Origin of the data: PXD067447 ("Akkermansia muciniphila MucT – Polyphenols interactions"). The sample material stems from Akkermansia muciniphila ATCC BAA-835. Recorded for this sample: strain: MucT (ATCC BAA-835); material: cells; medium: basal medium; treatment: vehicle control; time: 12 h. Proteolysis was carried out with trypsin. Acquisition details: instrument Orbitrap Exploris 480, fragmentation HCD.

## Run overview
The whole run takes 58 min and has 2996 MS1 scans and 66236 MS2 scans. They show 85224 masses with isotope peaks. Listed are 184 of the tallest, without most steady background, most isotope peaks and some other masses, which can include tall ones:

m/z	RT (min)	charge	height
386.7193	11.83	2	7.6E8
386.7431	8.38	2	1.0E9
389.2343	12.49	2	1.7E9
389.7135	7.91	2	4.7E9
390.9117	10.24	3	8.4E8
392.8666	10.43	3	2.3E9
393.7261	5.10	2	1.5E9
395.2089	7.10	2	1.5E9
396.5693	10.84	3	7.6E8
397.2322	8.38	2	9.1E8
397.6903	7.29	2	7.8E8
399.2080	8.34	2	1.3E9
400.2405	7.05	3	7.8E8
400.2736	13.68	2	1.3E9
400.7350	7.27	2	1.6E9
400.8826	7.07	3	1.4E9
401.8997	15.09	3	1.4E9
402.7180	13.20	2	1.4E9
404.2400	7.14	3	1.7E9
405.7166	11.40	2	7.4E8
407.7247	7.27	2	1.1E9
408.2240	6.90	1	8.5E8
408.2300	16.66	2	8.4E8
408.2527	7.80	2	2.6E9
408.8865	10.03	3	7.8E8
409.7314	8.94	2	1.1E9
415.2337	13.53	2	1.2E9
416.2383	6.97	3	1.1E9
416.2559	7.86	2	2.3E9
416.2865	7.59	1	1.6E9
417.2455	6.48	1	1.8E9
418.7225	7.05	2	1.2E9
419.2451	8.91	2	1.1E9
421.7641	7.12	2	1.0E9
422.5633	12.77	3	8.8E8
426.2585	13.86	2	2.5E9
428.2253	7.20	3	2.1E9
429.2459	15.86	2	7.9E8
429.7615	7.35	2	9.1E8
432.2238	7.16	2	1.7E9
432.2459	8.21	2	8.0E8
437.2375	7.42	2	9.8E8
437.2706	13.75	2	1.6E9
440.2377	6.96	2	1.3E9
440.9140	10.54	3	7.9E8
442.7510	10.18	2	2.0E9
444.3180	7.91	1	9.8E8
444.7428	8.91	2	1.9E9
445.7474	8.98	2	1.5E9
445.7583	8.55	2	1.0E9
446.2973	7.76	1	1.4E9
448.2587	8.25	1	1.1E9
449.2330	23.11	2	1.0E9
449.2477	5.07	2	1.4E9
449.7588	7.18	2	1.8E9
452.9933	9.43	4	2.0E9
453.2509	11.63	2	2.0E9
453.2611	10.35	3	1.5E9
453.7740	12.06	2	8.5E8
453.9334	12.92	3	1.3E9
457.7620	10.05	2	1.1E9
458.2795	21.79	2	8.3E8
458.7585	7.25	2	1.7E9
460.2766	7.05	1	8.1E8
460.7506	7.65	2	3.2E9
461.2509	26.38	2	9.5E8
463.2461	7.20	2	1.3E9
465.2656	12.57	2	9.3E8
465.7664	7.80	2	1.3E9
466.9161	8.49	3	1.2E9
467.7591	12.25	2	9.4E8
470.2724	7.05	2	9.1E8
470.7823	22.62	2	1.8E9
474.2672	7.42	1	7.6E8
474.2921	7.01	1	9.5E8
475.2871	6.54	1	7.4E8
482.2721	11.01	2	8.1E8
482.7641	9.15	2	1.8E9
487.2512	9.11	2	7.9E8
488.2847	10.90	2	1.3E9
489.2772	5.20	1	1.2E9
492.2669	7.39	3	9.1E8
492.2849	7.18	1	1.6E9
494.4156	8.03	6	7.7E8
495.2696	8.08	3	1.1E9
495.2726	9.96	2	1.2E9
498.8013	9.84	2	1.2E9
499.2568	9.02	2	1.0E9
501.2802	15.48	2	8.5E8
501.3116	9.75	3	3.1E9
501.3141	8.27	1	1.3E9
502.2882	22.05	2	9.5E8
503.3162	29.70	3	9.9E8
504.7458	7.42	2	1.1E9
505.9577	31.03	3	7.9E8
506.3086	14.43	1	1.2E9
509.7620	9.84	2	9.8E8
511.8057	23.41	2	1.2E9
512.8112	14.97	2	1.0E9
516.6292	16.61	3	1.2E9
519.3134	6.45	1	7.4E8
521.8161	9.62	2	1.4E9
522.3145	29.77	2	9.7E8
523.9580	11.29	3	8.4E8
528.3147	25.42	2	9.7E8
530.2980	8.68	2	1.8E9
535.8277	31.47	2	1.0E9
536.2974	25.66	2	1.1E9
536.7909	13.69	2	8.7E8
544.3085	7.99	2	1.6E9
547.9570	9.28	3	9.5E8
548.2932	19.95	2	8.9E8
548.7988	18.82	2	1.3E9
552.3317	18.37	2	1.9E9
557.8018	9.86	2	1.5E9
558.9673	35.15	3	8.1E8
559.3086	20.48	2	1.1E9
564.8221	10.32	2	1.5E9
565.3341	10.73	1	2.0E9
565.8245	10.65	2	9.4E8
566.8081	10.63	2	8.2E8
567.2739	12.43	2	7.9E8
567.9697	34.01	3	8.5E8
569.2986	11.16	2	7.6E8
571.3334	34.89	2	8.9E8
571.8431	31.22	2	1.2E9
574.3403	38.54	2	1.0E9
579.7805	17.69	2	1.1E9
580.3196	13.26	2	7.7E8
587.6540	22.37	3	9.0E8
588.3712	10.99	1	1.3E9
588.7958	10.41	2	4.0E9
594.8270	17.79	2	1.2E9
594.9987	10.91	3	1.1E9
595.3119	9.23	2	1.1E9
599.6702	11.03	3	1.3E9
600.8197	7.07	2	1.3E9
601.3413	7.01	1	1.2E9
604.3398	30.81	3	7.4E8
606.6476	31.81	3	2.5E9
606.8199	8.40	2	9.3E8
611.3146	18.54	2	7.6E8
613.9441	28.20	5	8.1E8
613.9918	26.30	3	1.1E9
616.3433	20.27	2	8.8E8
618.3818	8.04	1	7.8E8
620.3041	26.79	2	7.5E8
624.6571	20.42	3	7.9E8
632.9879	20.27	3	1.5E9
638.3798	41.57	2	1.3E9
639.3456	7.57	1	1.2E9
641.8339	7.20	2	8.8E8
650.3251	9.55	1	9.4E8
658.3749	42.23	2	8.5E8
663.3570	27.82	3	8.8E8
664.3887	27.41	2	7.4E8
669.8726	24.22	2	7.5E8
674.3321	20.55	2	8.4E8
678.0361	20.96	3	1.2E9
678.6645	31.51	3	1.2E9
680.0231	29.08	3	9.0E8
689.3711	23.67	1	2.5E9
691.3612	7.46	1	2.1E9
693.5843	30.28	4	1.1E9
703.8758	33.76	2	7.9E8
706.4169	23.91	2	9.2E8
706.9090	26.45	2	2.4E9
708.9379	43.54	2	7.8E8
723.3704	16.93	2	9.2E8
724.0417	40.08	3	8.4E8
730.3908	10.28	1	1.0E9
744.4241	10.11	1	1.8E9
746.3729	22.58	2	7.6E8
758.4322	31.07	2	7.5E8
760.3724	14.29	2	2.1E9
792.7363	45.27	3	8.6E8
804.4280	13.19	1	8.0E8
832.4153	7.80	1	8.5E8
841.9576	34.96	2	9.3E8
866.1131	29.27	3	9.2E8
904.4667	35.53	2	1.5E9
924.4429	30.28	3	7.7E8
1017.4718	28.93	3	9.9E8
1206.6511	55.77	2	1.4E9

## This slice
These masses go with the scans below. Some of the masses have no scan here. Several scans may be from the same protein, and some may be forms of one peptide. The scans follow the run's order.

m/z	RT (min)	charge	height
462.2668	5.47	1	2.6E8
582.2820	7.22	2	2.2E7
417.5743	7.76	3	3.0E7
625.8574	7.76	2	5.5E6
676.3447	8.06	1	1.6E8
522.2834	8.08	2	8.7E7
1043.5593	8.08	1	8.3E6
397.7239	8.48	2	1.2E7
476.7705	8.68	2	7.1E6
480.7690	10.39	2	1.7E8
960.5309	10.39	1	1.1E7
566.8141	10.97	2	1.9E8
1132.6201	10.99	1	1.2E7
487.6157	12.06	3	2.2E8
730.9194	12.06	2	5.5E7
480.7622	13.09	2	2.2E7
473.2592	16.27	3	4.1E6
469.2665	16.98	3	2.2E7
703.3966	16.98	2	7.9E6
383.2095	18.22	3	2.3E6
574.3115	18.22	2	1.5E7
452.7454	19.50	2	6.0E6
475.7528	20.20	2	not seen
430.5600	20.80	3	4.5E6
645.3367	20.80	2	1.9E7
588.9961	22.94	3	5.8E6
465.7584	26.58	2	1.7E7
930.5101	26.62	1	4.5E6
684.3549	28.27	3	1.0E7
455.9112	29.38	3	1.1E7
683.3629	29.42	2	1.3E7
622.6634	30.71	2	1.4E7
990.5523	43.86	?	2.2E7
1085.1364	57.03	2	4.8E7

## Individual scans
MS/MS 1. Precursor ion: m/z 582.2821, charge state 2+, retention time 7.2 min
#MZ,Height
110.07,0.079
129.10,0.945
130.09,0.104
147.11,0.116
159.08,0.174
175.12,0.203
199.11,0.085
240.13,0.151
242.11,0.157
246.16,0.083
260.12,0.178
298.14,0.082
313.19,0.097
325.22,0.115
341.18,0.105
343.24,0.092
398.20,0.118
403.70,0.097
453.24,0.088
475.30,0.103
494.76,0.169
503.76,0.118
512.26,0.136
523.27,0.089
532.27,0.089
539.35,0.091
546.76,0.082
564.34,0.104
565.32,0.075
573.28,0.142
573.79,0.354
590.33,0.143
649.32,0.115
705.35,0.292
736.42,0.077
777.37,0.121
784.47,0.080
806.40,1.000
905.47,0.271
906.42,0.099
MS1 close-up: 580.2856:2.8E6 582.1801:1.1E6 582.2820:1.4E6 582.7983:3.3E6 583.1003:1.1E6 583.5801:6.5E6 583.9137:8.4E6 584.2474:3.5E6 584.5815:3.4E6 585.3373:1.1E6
Fragment ions:
ion	m/z
H immonium	110.07
b2	159.08
y1	175.12
b3-H2O	240.13
y2	246.16
y4	512.26
y9++	546.76
y5	649.32
y6	777.37
y7	906.42
Sequence: ASVEQHHEAR
Probability: 99%
Lower-ranked matches: nothing close
Protein: Rubrerythrin (Amuc_2072, B2UPB0)

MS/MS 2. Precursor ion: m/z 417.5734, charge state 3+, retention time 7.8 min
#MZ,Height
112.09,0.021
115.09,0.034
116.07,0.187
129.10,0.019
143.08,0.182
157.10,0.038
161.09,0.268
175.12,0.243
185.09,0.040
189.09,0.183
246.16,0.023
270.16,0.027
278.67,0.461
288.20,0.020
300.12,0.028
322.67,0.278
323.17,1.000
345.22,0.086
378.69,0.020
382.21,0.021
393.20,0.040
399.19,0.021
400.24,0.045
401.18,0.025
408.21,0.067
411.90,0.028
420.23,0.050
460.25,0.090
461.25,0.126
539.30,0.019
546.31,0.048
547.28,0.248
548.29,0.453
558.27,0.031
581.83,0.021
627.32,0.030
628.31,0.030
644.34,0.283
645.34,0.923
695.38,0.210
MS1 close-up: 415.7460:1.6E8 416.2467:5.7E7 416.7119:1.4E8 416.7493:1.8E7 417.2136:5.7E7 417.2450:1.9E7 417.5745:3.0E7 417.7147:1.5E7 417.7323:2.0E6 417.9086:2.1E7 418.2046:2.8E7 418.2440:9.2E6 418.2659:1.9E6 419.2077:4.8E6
Fragment ions:
ion	m/z
R-NH3 immonium	112.09
a2	115.09
b2	143.08
y1	175.12
b5-H2O++	246.16
y5-NH3++	270.16
y5++	278.67
prec-NH3+++	411.90
y8++	420.23
y5-NH3	539.30
y10-NH3++	546.31
y11-NH3++	581.83
b7	695.38
Sequence: AALRPADGPARR
Probability: 90%
Lower-ranked matches: nothing close
Protein: Biotin/lipoyl attachment domain-containing protein (Amuc_0947, B2UQP4)
Probable second peptide in the scan: STPSDVAR (2+, m/z 416.71): b2 189.09, y3 345.22, y4 460.25, y5 547.28, y6 644.34

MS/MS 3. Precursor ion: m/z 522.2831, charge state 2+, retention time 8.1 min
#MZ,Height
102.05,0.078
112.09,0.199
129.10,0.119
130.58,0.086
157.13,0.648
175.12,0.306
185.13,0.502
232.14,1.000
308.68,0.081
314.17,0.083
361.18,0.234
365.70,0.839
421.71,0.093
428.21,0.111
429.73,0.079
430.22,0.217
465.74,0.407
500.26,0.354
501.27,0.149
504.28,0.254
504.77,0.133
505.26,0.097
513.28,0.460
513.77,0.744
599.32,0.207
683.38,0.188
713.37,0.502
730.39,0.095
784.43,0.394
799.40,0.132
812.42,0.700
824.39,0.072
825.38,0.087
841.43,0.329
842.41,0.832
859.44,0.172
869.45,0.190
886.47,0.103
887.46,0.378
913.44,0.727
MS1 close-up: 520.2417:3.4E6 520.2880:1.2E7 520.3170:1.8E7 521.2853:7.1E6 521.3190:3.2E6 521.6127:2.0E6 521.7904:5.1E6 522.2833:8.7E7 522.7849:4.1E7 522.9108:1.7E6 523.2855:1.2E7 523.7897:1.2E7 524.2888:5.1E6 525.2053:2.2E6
Fragment ions:
ion	m/z
E immonium	102.05
R-NH3 immonium	112.09
a2	157.13
y1	175.12
b2	185.13
y2	232.14
y5++	308.68
b3	314.17
y3	361.18
y6++	365.70
y7-NH3++	421.71
b4	428.21
y7++	430.22
y8++	465.74
y4-NH3	500.26
prec-H2O++	513.28
prec-NH3++	513.77
y5-NH3	599.32
b6	683.38
y6-NH3	713.37
y6	730.39
a7	784.43
b7	812.42
y7-H2O	841.43
y7-NH3	842.41
y7	859.44
b8	869.45
y8-NH3	913.44
Sequence: LAENVREGR
Probability: 99%
Lower-ranked matches: nothing close
Protein: Rubrerythrin (Amuc_2072, B2UPB0)

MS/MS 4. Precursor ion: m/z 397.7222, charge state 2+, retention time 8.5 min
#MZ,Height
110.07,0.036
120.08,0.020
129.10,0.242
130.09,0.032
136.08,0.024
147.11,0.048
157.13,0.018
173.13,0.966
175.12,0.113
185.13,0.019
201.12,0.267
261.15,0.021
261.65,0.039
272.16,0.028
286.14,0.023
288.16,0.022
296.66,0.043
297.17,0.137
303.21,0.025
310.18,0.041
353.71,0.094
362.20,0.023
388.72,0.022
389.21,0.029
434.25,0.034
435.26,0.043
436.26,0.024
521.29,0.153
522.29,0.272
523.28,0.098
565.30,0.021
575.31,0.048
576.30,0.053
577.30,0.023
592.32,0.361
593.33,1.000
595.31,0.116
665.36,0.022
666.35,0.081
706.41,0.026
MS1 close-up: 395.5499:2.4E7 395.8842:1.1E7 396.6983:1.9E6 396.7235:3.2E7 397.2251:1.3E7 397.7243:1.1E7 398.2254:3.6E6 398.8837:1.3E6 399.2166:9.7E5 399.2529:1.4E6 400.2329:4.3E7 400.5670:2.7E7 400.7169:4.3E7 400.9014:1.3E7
Fragment ions:
ion	m/z
F immonium	120.08
y1-H2O	129.10
y1-NH3	130.09
y1	147.11
prec-H2O++	388.72
prec-NH3++	389.21
y5	565.30
y6	666.35
Sequence: KTGDFVK
Probability: 90%
Lower-ranked matches: nothing close
Protein: Biotin/lipoyl attachment domain-containing protein (Amuc_0947, B2UQP4)

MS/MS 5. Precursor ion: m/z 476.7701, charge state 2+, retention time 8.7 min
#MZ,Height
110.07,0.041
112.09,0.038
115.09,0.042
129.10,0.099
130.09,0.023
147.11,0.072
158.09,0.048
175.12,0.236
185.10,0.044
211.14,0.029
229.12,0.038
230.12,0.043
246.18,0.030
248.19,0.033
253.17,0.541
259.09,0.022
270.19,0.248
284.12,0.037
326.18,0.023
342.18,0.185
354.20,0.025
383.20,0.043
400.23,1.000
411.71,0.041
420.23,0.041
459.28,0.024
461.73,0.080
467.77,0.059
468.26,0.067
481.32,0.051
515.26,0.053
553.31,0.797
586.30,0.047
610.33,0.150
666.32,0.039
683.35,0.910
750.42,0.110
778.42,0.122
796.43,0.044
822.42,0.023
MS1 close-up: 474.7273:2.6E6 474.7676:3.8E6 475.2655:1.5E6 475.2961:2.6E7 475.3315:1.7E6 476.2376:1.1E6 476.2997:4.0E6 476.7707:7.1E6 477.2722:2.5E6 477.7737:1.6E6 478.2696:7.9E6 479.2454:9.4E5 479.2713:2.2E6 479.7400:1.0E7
Fragment ions:
ion	m/z
R-NH3 immonium	112.09
y1-NH3	158.09
y1	175.12
b2-NH3	253.17
b2	270.19
int. PAD	284.12
y3-NH3	326.18
y7++	342.18
b7++	354.20
y4-NH3	383.20
y4	400.23
y8-NH3++	411.71
y8++	420.23
prec-H2O++	467.77
prec-NH3++	468.26
y5	515.26
b5	553.31
y6	586.30
b6	610.33
y7-NH3	666.32
y7	683.35
a8	750.42
b8	778.42
y8-NH3	822.42
Sequence: LRPADGPAR
Probability: 90%
Lower-ranked matches: IRPADGPAR [5%]
Mass alone cannot separate the I and L versions.
Protein: Biotin/lipoyl attachment domain-containing protein (Amuc_0947, B2UQP4)

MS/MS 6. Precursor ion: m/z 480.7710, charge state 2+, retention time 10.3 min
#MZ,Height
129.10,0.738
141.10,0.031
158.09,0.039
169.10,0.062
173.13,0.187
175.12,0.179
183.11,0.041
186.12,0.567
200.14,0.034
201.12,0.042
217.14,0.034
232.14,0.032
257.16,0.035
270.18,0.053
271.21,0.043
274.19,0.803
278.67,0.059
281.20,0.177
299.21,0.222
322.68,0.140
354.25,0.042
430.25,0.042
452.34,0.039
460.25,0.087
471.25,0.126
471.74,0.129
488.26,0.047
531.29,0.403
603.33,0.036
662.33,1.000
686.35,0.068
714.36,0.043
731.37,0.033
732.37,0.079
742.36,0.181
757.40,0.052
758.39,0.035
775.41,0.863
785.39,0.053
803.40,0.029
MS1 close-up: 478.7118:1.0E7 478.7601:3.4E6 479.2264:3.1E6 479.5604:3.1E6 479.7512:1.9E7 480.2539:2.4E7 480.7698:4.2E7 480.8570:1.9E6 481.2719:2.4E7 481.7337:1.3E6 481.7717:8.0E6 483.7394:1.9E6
Fragment ions:
ion	m/z
y1-NH3	158.09
b2-NH3	169.10
y1	175.12
b2	186.12
y2-NH3	257.16
a3	271.21
y2	274.19
b3-H2O	281.20
b3	299.21
b4	430.25
y4	460.25
y5	531.29
y6	662.33
y7-H2O	757.40
y7-NH3	758.39
y7	775.41
Sequence: GKIMAADVR
Probability: 99%
Lower-ranked matches: nothing close
Protein: Biotin/lipoyl attachment domain-containing protein (Amuc_0947, B2UQP4)

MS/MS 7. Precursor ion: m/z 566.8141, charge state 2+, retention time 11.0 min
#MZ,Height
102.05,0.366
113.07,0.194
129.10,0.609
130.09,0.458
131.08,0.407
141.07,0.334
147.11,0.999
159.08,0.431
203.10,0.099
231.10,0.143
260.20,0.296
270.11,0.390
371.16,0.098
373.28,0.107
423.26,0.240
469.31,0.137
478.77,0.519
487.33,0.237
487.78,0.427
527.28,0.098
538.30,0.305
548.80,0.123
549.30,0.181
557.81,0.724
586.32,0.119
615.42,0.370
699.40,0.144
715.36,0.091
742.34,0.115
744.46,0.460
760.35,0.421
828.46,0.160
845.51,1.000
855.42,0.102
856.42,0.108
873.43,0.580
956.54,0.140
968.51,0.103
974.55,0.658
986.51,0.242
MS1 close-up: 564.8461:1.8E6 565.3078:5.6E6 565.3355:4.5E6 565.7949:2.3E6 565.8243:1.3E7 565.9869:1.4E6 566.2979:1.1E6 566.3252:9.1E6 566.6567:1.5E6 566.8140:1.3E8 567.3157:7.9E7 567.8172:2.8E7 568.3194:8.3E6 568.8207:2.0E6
Fragment ions:
ion	m/z
E immonium	102.05
y1-H2O	129.10
y1-NH3	130.09
a2	131.08
b2-H2O	141.07
y1	147.11
b2	159.08
int. TE-CO	203.10
int. TE	231.10
y2	260.20
b3-H2O	270.11
b4-H2O	371.16
y3	373.28
y7++	423.26
y4-H2O	469.31
y8-H2O++	478.77
y4	487.33
y8++	487.78
y9++	538.30
prec-H2O++	557.81
y5	615.42
b7-H2O	742.34
y6	744.46
b7	760.35
y7	845.51
b8-H2O	855.42
b8-H2O M+1	856.42
b8	873.43
y8-H2O	956.54
b9-H2O	968.51
y8	974.55
b9	986.51
Sequence: GTETEKNLLK
Probability: 99%
Lower-ranked matches: nothing close
Protein: Rubrerythrin (Amuc_2072, B2UPB0)

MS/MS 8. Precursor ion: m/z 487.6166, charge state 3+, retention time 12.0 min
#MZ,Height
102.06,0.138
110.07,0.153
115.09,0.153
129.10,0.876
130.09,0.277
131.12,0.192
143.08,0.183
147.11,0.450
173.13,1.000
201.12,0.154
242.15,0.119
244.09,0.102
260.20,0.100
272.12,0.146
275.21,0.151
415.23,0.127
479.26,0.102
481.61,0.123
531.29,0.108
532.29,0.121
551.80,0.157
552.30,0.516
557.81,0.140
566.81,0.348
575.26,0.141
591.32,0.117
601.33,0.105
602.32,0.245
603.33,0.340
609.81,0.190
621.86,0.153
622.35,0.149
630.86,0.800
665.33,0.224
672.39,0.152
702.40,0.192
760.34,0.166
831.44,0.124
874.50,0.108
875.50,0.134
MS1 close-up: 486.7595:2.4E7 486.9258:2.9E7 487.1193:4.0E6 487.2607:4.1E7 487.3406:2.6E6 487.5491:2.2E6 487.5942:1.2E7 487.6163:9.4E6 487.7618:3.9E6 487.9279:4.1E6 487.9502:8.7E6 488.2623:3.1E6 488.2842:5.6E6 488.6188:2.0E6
Fragment ions:
ion	m/z
E immonium	102.06
y1-H2O	129.10
y1-NH3	130.09
y1	147.11
a2	173.13
b2	201.12
y2	260.20
prec-H2O+++	481.61
y10-H2O++	557.81
y10++	566.81
b11++	601.33
y11-H2O++	621.86
y11-NH3++	622.35
y11++	630.86
Sequence: SIKGTETEKNLLK
Probability: 90%
Lower-ranked matches: nothing close
Protein: Rubrerythrin (Amuc_2072, B2UPB0)

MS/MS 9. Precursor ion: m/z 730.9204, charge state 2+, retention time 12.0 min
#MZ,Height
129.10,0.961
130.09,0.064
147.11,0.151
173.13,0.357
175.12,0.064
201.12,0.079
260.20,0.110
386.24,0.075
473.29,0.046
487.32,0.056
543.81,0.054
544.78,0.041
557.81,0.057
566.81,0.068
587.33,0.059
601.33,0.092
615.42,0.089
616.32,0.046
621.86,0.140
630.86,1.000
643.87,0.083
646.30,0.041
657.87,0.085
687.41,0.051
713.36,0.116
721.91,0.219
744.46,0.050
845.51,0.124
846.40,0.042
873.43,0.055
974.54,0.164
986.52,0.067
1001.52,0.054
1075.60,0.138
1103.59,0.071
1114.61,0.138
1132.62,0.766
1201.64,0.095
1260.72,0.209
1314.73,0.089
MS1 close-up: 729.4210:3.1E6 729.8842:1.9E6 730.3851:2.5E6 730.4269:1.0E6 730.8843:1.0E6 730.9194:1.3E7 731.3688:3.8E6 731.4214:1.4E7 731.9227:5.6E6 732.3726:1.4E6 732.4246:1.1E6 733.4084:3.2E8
The same neutral mass as scan 8, in a different charge state and at about the same time. Shared peaks include scan 8's b2, b11++, y1, y2, y10++ and y11++.
Fragment ions:
ion	m/z
y1-H2O	129.10
y1-NH3	130.09
y1	147.11
a2	173.13
b2	201.12
y2	260.20
b4	386.24
b10++	544.78
y10-H2O++	557.81
y10++	566.81
b11++	601.33
y5	615.42
y11-H2O++	621.86
y11++	630.86
b12++	657.87
y12++	687.41
prec-H2O++	721.91
y6	744.46
y7	845.51
y9	1075.60
y10-H2O	1114.61
y10	1132.62
b11	1201.64
y11	1260.72
b12	1314.73
Sequence: SIKGTETEKNLLK
Probability: 99%
Lower-ranked matches: nothing close
Protein: Rubrerythrin (Amuc_2072, B2UPB0)

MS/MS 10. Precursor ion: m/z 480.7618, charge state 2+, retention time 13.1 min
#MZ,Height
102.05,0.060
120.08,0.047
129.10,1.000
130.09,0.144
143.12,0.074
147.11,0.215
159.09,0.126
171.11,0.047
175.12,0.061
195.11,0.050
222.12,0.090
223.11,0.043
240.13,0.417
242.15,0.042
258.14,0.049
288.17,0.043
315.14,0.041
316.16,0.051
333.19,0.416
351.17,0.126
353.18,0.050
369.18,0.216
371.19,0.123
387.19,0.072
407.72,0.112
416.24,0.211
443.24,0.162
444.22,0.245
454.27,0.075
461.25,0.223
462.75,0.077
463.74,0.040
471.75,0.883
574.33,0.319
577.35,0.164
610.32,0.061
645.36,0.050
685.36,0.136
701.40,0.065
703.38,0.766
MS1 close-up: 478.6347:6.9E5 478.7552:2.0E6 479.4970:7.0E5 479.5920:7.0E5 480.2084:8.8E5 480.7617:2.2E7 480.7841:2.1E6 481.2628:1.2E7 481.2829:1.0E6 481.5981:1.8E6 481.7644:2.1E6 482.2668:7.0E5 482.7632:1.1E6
Fragment ions:
ion	m/z
a1	102.05
y1-H2O	129.10
y1-NH3	130.09
y1	147.11
W immonium	159.09
b2-H2O	240.13
int. IQ	242.15
b2	258.14
int. QW	315.14
y2-NH3	316.16
y2	333.19
b3-H2O	369.18
int. EIQ	371.19
b3	387.19
y6-NH3++	407.72
y6++	416.24
y3-H2O	443.24
y3-NH3	444.22
y3	461.25
prec-H2O++	471.75
y4	574.33
b5-H2O	610.32
y5-H2O	685.36
y5	703.38
Sequence: EKEIQWK
Probability: 99%
Lower-ranked matches: nothing close
Protein: Rubrerythrin (Amuc_2072, B2UPB0)

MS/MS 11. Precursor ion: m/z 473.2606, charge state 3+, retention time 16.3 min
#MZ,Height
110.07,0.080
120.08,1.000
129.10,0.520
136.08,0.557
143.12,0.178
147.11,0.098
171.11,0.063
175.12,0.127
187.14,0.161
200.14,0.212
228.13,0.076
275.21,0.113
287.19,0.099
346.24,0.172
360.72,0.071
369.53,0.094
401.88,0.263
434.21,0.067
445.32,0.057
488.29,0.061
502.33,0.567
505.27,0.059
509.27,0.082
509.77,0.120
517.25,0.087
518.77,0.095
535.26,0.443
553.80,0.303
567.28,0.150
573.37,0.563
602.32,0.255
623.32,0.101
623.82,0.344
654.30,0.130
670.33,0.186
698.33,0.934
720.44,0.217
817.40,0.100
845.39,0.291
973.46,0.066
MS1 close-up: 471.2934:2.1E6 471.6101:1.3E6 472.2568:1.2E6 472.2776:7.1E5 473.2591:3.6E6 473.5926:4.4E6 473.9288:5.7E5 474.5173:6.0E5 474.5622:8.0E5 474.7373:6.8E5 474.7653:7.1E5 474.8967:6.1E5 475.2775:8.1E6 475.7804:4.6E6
Fragment ions:
ion	m/z
F immonium	120.08
y1-H2O	129.10
Y immonium	136.08
int. VA-CO	143.12
y1	147.11
int. VA	171.11
int. AK	200.14
int. AGV	228.13
y2	275.21
y6++	287.19
y3	346.24
y7++	360.72
b3	434.21
y4	445.32
y5	502.33
b4-H2O	517.25
b4	535.26
y6	573.37
a5	670.33
b5	698.33
y7	720.44
a6	817.40
b6	845.39
b8	973.46
Sequence: NRYTYFAGVAKK
Probability: 99%
Lower-ranked matches: nothing close
Protein: Rubrerythrin (Amuc_2072, B2UPB0)

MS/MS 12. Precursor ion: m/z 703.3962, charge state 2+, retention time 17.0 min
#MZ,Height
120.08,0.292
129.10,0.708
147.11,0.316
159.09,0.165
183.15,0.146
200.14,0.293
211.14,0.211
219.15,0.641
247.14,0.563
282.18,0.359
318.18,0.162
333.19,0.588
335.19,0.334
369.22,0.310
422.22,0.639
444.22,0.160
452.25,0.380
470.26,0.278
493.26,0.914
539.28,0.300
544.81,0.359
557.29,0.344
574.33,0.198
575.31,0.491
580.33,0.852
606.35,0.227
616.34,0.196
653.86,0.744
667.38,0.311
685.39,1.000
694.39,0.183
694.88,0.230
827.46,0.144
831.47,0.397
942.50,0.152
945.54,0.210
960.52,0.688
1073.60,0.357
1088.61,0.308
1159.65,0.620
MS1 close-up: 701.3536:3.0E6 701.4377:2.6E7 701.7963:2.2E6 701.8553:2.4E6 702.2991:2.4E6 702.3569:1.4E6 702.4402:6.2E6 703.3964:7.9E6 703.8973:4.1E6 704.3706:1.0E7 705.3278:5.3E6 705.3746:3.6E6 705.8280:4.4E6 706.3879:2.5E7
Against scan 10, this peptide measures about 445.27 Da heavier. Shared peaks include that scan's y1, y2 and y4.
Fragment ions:
ion	m/z
F immonium	120.08
y1-H2O	129.10
y1	147.11
W immonium	159.09
int. AK	200.14
a2	219.15
b2	247.14
b3	318.18
y2	333.19
y3-NH3	444.22
y8++	544.81
y4	574.33
y9++	580.33
y10++	653.86
prec-H2O++	694.39
prec-NH3++	694.88
y6	831.47
y7-H2O	942.50
b8	945.54
y7	960.52
b9	1073.60
y8	1088.61
y9	1159.65
Sequence: VFAKEKEIQWK
Probability: 99%
Lower-ranked matches: nothing close
Protein: Rubrerythrin (Amuc_2072, B2UPB0)

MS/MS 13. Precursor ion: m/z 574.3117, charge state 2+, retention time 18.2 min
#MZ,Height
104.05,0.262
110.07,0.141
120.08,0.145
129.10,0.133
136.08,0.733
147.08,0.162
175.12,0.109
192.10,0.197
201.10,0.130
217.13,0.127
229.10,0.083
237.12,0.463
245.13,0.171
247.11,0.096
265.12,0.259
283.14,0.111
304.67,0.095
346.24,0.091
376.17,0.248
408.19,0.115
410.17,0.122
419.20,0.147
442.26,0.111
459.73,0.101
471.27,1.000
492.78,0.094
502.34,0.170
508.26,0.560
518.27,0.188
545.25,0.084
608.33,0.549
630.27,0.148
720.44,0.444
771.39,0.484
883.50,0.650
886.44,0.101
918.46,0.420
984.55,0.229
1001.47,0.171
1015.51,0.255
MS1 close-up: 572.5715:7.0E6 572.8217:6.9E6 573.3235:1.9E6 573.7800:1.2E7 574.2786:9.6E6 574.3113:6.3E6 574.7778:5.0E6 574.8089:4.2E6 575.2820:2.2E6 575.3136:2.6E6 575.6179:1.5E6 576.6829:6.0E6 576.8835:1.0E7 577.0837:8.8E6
Compared with scan 11, this peptide measures about 270.15 Da lighter. Recurring here: that scan's y3, y5 and y7. Shifted by that mass: scan 11's b4 to 265.12 (b2 here).
Fragment ions:
ion	m/z
F immonium	120.08
y1-H2O	129.10
Y immonium	136.08
a2	237.12
b2-H2O	247.11
b2	265.12
y3	346.24
b3-H2O	410.17
y8++	442.26
y9++	492.78
y5	502.34
y7	720.44
y8	883.50
y9	984.55
Sequence: YTYFAGVAKK
Probability: 99%
Lower-ranked matches: nothing close
Protein: Rubrerythrin (Amuc_2072, B2UPB0)
Probable second peptide in the scan: MPFYHPAQR (2+, m/z 573.78): y1 175.12, b2 229.10, b3 376.17, y4 471.27, y5 608.33, y6 771.39, y7 918.46, y8 1015.51

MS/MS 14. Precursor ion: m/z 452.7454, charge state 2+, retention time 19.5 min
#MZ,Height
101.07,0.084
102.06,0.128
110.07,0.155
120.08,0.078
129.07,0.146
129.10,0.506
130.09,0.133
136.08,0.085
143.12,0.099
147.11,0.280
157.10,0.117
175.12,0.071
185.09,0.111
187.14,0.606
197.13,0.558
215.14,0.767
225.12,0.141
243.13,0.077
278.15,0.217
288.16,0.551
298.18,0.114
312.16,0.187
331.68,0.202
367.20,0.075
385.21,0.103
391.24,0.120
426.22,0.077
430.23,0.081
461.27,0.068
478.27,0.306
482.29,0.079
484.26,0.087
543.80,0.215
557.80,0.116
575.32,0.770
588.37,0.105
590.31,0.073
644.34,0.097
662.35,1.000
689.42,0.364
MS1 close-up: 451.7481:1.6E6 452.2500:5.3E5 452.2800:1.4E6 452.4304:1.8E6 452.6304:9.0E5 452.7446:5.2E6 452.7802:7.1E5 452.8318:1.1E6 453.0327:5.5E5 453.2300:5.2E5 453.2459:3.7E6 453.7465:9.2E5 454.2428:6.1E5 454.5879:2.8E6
Fragment ions:
ion	m/z
a1	102.06
y1-H2O	129.10
y1-NH3	130.09
y1	147.11
int. SP-CO	157.10
int. SP	185.09
a2	215.14
b2-H2O	225.12
b2	243.13
y2	278.15
y5++	288.16
int. ISP	298.18
b3-H2O	312.16
y6++	331.68
int. ISPS	385.21
y3	391.24
y4	478.27
y5	575.32
y6-H2O	644.34
y6	662.35
Sequence: EISPSLMK
Probability: 99%
Lower-ranked matches: nothing close
Protein: Carbohydrate-selective porin OprB (Amuc_2127, B2UPQ8)

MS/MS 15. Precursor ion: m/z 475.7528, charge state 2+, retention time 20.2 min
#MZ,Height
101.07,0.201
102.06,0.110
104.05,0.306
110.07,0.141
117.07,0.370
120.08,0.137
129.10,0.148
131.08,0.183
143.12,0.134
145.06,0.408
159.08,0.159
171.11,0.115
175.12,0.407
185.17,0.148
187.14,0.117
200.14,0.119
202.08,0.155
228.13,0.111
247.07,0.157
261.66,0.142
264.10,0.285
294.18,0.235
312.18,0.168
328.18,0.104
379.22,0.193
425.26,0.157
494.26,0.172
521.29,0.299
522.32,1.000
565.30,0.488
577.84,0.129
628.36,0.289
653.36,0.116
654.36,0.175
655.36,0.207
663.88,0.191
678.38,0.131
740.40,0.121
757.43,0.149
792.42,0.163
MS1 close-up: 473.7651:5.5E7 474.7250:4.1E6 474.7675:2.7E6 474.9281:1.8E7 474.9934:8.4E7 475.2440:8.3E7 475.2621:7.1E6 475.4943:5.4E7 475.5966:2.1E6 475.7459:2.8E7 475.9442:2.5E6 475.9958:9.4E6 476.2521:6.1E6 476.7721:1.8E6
Fragment ions:
ion	m/z
E immonium	102.06
F immonium	120.08
y1-H2O	129.10
a2	131.08
b2	159.08
y2	294.18
y4	494.26
y5	565.30
y6	678.38
y7	792.42
Sequence: ASNIAAEFK
Probability: 99%
Lower-ranked matches: nothing close
Protein: Biotin/lipoyl attachment domain-containing protein (Amuc_0947, B2UQP4)
Probable second peptide in the scan: SGGTIRPGFEGGQMPLHR (4+, m/z 474.99): b2 145.06, y1 175.12, b3 202.08, y2 312.18, y3 425.26, y4 522.32, y5 653.36

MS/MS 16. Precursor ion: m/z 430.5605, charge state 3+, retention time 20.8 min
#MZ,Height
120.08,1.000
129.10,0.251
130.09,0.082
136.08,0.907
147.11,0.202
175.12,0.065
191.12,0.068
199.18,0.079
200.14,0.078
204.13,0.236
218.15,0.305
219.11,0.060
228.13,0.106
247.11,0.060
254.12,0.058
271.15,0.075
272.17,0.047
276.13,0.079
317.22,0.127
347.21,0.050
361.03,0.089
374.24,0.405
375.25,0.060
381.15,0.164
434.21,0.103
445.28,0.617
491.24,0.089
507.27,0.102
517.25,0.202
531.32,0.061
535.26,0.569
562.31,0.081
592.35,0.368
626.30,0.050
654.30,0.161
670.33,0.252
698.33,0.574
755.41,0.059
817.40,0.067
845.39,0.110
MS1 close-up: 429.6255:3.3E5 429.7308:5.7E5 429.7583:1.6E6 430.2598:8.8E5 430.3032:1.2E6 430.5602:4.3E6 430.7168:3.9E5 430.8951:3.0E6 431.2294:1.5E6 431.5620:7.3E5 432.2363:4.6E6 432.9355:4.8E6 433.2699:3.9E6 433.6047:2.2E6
Against scan 11, the neutral mass is about 128.10 Da lighter. Recurring here: that scan's b3, b4, b5, b6 and y1. Moved by the same mass: that scan's y3 to 218.15 (y2 here), y4 to 317.22 (y3 here), y5 to 374.24 (y4 here), y6 to 445.28 (y5 here), y7 to 592.35 (y6 here).
Fragment ions:
ion	m/z
F immonium	120.08
y1-H2O	129.10
y1-NH3	130.09
Y immonium	136.08
y1	147.11
int. FA-CO	191.12
y2-H2O	200.14
y2	218.15
int. FA	219.11
int. AGV	228.13
b2-NH3	254.12
b2	271.15
int. FAG	276.13
y3	317.22
y4	374.24
b3	434.21
y5	445.28
a4	507.27
b4-H2O	517.25
b4	535.26
y6	592.35
a5	670.33
b5	698.33
y7	755.41
a6	817.40
b6	845.39
Sequence: NRYTYFAGVAK
Probability: 99%
Lower-ranked matches: nothing close
Protein: Rubrerythrin (Amuc_2072, B2UPB0)

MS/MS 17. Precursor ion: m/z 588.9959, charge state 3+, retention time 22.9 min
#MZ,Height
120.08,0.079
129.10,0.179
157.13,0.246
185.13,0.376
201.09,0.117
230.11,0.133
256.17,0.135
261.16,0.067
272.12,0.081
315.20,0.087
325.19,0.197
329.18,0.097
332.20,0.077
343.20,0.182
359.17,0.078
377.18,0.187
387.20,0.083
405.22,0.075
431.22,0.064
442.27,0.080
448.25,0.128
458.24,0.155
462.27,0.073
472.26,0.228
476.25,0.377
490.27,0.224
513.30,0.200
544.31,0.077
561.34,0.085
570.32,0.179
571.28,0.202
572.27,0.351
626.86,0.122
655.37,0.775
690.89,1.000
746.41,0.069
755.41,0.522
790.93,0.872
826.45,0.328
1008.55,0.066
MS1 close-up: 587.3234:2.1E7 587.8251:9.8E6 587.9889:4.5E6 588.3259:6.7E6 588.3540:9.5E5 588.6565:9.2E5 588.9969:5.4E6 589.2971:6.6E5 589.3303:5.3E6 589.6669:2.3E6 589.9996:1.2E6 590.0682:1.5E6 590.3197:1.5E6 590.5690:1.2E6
Fragment ions:
ion	m/z
a2	157.13
b2	185.13
int. AE	201.09
b3	256.17
int. AAE	272.12
int. LNP	325.19
y10++	513.30
y11++	570.32
y12++	626.86
y13++	655.37
y14++	690.89
y15-H2O++	746.41
y15++	755.41
y16++	790.93
y17++	826.45
y10-NH3	1008.55
Sequence: LAAEAGLNPATLRGTGPR
Probability: 90%
Lower-ranked matches: nothing close
Protein: Biotin/lipoyl attachment domain-containing protein (Amuc_0947, B2UQP4)

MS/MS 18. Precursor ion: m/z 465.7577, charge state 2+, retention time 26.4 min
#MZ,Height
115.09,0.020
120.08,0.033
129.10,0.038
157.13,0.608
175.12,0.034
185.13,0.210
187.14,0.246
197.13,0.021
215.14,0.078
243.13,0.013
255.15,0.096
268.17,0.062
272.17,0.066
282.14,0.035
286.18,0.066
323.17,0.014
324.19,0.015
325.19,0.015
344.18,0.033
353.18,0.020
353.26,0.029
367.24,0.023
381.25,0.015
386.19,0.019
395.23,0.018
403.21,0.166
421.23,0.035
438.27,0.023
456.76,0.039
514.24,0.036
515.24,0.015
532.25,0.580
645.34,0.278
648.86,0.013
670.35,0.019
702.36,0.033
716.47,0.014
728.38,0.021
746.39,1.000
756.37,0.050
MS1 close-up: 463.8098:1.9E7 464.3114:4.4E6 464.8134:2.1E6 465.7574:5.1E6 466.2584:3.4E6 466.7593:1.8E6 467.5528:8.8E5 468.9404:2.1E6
Fragment ions:
ion	m/z
a2	157.13
y1	175.12
b2	185.13
int. IT-CO	187.14
int. IT-H2O	197.13
int. IT	215.14
int. IE	243.13
y2-NH3	255.15
b3-H2O	268.17
y2	272.17
b3	286.18
y5++	323.17
int. TIE	344.18
b4-H2O	381.25
y3-NH3	386.19
y3	403.21
y7-H2O++	421.23
prec-H2O++	456.76
y4-H2O	514.24
y4	532.25
y5	645.34
y6	746.39
Sequence: AITIEMPR
Probability: 99%
Lower-ranked matches: nothing close
Protein: Biotin/lipoyl attachment domain-containing protein (Amuc_0947, B2UQP4)

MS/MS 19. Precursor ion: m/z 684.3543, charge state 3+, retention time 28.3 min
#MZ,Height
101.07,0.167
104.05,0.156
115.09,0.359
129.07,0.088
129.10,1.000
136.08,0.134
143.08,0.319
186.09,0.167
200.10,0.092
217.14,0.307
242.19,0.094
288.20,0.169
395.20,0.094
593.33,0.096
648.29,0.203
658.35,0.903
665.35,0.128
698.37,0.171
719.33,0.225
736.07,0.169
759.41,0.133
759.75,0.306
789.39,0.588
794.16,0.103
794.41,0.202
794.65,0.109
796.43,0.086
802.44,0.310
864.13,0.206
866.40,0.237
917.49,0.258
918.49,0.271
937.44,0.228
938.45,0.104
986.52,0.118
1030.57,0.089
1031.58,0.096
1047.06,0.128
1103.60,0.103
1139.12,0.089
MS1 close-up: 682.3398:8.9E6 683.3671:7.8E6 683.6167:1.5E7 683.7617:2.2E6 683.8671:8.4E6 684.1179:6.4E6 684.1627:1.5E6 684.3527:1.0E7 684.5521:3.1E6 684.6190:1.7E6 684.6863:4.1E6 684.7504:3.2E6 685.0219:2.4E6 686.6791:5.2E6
Fragment ions:
ion	m/z
b11++	593.33
y6	648.29
b12-NH3++	658.35
y7	719.33
y8	866.40
y9	937.44
b9	986.52
Sequence: GTETEKNLLKAFAGESEAR
Probability: 90%
Lower-ranked matches: nothing close
Protein: Rubrerythrin (Amuc_2072, B2UPB0)
Probable second peptide in the scan: AAGQQAIVSNREAGYALIKMPSGEIR (4+, m/z 683.37): b2 143.08, b3 200.10, y2 288.20, y7 789.39, y8 917.49, y9 1030.57

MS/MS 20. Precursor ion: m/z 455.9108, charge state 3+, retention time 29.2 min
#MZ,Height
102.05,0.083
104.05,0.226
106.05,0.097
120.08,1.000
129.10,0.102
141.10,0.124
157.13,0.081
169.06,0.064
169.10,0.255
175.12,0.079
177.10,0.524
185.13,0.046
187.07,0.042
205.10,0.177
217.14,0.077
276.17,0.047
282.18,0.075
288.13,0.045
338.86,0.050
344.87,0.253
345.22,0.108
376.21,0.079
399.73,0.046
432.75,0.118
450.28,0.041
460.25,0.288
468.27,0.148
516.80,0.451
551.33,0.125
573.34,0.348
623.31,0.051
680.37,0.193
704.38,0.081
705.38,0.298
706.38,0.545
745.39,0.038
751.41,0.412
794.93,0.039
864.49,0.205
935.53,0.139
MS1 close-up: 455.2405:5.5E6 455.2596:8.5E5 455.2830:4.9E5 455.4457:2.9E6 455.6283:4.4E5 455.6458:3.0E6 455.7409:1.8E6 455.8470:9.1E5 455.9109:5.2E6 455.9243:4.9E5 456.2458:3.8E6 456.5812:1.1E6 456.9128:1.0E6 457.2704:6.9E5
Fragment ions:
ion	m/z
a1	102.05
F immonium	120.08
y1-H2O	129.10
int. PA-CO	141.10
int. AI-CO	157.13
b2-H2O	169.06
int. PA	169.10
int. GF-CO	177.10
int. AI	185.13
b2	187.07
int. GF	205.10
y4++	276.17
int. PAI	282.18
y9+++	344.87
y6++	376.21
y7++	432.75
y3	450.28
y8++	468.27
y9++	516.80
y4	551.33
y5	680.37
y6	751.41
y7	864.49
y8	935.53
Sequence: EGFPAIAETFRK
Probability: 99%
Lower-ranked matches: nothing close
Protein: Rubrerythrin (Amuc_2072, B2UPB0)

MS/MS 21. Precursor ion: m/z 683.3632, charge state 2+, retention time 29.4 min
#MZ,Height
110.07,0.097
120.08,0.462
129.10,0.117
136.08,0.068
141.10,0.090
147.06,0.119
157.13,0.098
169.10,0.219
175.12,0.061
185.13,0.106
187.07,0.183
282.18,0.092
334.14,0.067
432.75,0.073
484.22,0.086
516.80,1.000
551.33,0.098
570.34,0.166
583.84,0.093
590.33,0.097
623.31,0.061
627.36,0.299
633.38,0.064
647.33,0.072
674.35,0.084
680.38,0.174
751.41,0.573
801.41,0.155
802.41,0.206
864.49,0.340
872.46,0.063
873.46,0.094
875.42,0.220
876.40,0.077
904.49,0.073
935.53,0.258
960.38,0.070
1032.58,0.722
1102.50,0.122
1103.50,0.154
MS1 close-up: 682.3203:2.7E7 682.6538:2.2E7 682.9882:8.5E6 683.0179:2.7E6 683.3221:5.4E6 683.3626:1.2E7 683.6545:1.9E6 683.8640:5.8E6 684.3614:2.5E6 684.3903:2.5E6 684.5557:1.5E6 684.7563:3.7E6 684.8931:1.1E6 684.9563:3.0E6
The same neutral mass as scan 20, at another charge and at about the same time. Shared peaks include that scan's b2, y4, y5, y6, y7, y7++, y8 and y9++.
Fragment ions:
ion	m/z
F immonium	120.08
y1-H2O	129.10
int. PA-CO	141.10
int. AI-CO	157.13
int. PA	169.10
int. AI	185.13
b2	187.07
int. PAI	282.18
b3	334.14
y7++	432.75
b5-H2O	484.22
y9++	516.80
y4	551.33
y10++	590.33
prec-H2O++	674.35
y5	680.38
y6	751.41
y7	864.49
y8	935.53
y9	1032.58
Sequence: EGFPAIAETFRK
Probability: 99%
Lower-ranked matches: nothing close
Protein: Rubrerythrin (Amuc_2072, B2UPB0)

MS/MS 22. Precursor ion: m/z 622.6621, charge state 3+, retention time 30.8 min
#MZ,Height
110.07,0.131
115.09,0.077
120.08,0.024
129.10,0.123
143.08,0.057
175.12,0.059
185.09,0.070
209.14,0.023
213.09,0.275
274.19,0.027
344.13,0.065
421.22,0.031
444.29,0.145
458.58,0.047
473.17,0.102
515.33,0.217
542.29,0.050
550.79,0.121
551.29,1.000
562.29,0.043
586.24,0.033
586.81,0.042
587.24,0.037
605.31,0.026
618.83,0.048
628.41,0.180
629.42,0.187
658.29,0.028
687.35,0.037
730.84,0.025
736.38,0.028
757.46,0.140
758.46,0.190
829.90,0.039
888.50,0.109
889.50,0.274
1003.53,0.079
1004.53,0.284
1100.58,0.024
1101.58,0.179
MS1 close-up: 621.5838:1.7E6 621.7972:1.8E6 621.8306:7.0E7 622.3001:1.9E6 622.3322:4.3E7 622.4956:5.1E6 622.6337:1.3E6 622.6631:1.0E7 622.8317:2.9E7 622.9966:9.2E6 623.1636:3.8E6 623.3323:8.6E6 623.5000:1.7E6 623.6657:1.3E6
Fragment ions: none made
Sequence: unassigned
Part of the spectrum fits: AAPDMELAGIVR (2+, m/z 621.83): b2 143.08, y1 175.12, y2 274.19, y4 444.29, y5 515.33, y6 628.41, y7 757.46, y8 888.50, y9 1003.53, y10 1100.58

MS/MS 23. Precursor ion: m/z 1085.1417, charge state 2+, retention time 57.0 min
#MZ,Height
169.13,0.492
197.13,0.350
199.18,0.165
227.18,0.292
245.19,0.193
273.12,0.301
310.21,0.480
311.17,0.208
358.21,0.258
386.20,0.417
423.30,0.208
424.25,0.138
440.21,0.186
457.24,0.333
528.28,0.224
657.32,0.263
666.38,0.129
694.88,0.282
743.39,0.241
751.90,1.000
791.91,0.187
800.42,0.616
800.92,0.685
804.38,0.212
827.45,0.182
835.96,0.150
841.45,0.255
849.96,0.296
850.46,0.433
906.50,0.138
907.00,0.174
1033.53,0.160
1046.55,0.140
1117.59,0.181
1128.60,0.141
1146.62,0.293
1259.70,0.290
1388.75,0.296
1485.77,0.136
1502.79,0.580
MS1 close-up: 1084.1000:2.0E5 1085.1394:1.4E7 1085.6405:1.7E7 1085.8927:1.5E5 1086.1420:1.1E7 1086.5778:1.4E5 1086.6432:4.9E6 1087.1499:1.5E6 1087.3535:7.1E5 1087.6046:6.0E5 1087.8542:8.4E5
Fragment ions:
ion	m/z
int. PV-CO	169.13
int. PV	197.13
y2-H2O	227.18
y2	245.19
b3	273.12
int. PVL	310.21
int. NPV	311.17
a4	358.21
b4	386.20
int. PVLL	423.30
b5-NH3	440.21
b5	457.24
b6	528.28
b7	657.32
b13++	694.88
b14-NH3++	743.39
b14++	751.90
b15-NH3++	791.91
b15++	800.42
b15++ M+1	800.92
b8	804.38
b16-NH3++	841.45
b16++	849.96
b16++ M+1	850.46
b17++	906.50
b17++ M+1	907.00
b10	1033.53
b11-H2O	1128.60
b11	1146.62
b12	1259.70
b13	1388.75
b14-NH3	1485.77
b14	1502.79
Sequence: ASNIAAEFKTLLENPVLLLL
Probability: 90%
Lower-ranked matches: nothing close
Protein: Biotin/lipoyl attachment domain-containing protein (Amuc_0947, B2UQP4)

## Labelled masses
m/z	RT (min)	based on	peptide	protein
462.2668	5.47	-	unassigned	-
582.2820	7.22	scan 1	ASVEQHHEAR	Rubrerythrin (B2UPB0)
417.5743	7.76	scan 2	AALRPADGPARR	Biotin/lipoyl attachment domain-containing protein (B2UQP4)
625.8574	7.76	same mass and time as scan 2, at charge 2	AALRPADGPARR	Biotin/lipoyl attachment domain-containing protein (B2UQP4)
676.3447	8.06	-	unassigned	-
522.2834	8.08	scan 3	LAENVREGR	Rubrerythrin (B2UPB0)
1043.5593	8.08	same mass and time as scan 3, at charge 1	LAENVREGR	Rubrerythrin (B2UPB0)
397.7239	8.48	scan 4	KTGDFVK	Biotin/lipoyl attachment domain-containing protein (B2UQP4)
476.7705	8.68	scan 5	LRPADGPAR	Biotin/lipoyl attachment domain-containing protein (B2UQP4)
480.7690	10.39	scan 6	GKIMAADVR	Biotin/lipoyl attachment domain-containing protein (B2UQP4)
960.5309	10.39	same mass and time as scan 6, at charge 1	GKIMAADVR	Biotin/lipoyl attachment domain-containing protein (B2UQP4)
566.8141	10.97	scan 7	GTETEKNLLK	Rubrerythrin (B2UPB0)
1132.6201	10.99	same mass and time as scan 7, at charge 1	GTETEKNLLK	Rubrerythrin (B2UPB0)
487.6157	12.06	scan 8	SIKGTETEKNLLK	Rubrerythrin (B2UPB0)
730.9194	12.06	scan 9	SIKGTETEKNLLK	Rubrerythrin (B2UPB0)
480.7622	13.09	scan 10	EKEIQWK	Rubrerythrin (B2UPB0)
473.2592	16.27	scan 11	NRYTYFAGVAKK	Rubrerythrin (B2UPB0)
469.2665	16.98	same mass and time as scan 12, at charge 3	VFAKEKEIQWK	Rubrerythrin (B2UPB0)
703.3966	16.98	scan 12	VFAKEKEIQWK	Rubrerythrin (B2UPB0)
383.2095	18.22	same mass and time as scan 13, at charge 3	YTYFAGVAKK	Rubrerythrin (B2UPB0)
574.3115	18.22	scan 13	YTYFAGVAKK	Rubrerythrin (B2UPB0)
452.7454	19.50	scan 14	EISPSLMK	Carbohydrate-selective porin OprB (B2UPQ8)
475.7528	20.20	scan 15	ASNIAAEFK	Biotin/lipoyl attachment domain-containing protein (B2UQP4)
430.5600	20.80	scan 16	NRYTYFAGVAK	Rubrerythrin (B2UPB0)
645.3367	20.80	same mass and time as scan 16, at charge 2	NRYTYFAGVAK	Rubrerythrin (B2UPB0)
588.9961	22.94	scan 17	LAAEAGLNPATLRGTGPR	Biotin/lipoyl attachment domain-containing protein (B2UQP4)
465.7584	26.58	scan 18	AITIEMPR	Biotin/lipoyl attachment domain-containing protein (B2UQP4)
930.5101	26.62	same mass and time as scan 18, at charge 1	AITIEMPR	Biotin/lipoyl attachment domain-containing protein (B2UQP4)
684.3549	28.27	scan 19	GTETEKNLLKAFAGESEAR	Rubrerythrin (B2UPB0)
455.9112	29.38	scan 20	EGFPAIAETFRK	Rubrerythrin (B2UPB0)
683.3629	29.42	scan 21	EGFPAIAETFRK	Rubrerythrin (B2UPB0)
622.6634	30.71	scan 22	unassigned	-
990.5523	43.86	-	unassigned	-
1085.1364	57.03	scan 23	ASNIAAEFKTLLENPVLLLL	Biotin/lipoyl attachment domain-containing protein (B2UQP4)

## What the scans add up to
- Scans 1, 3, 7, 8, 9, 10, 11, 12, 13, 16, 19, 20 and 21: 11 peptides of Rubrerythrin (Amuc_2072, B2UPB0). These scans cover residues 3-36, 112-123, 125-134 and 138-157 of its 191 residues.
- Scans 2, 4, 5, 6, 15, 17, 18 and 23: 8 peptides of Biotin/lipoyl attachment domain-containing protein (Amuc_0947, B2UQP4). These scans cover residues 2-9, 25-31, 102-140 and 327-346 of its 346 residues.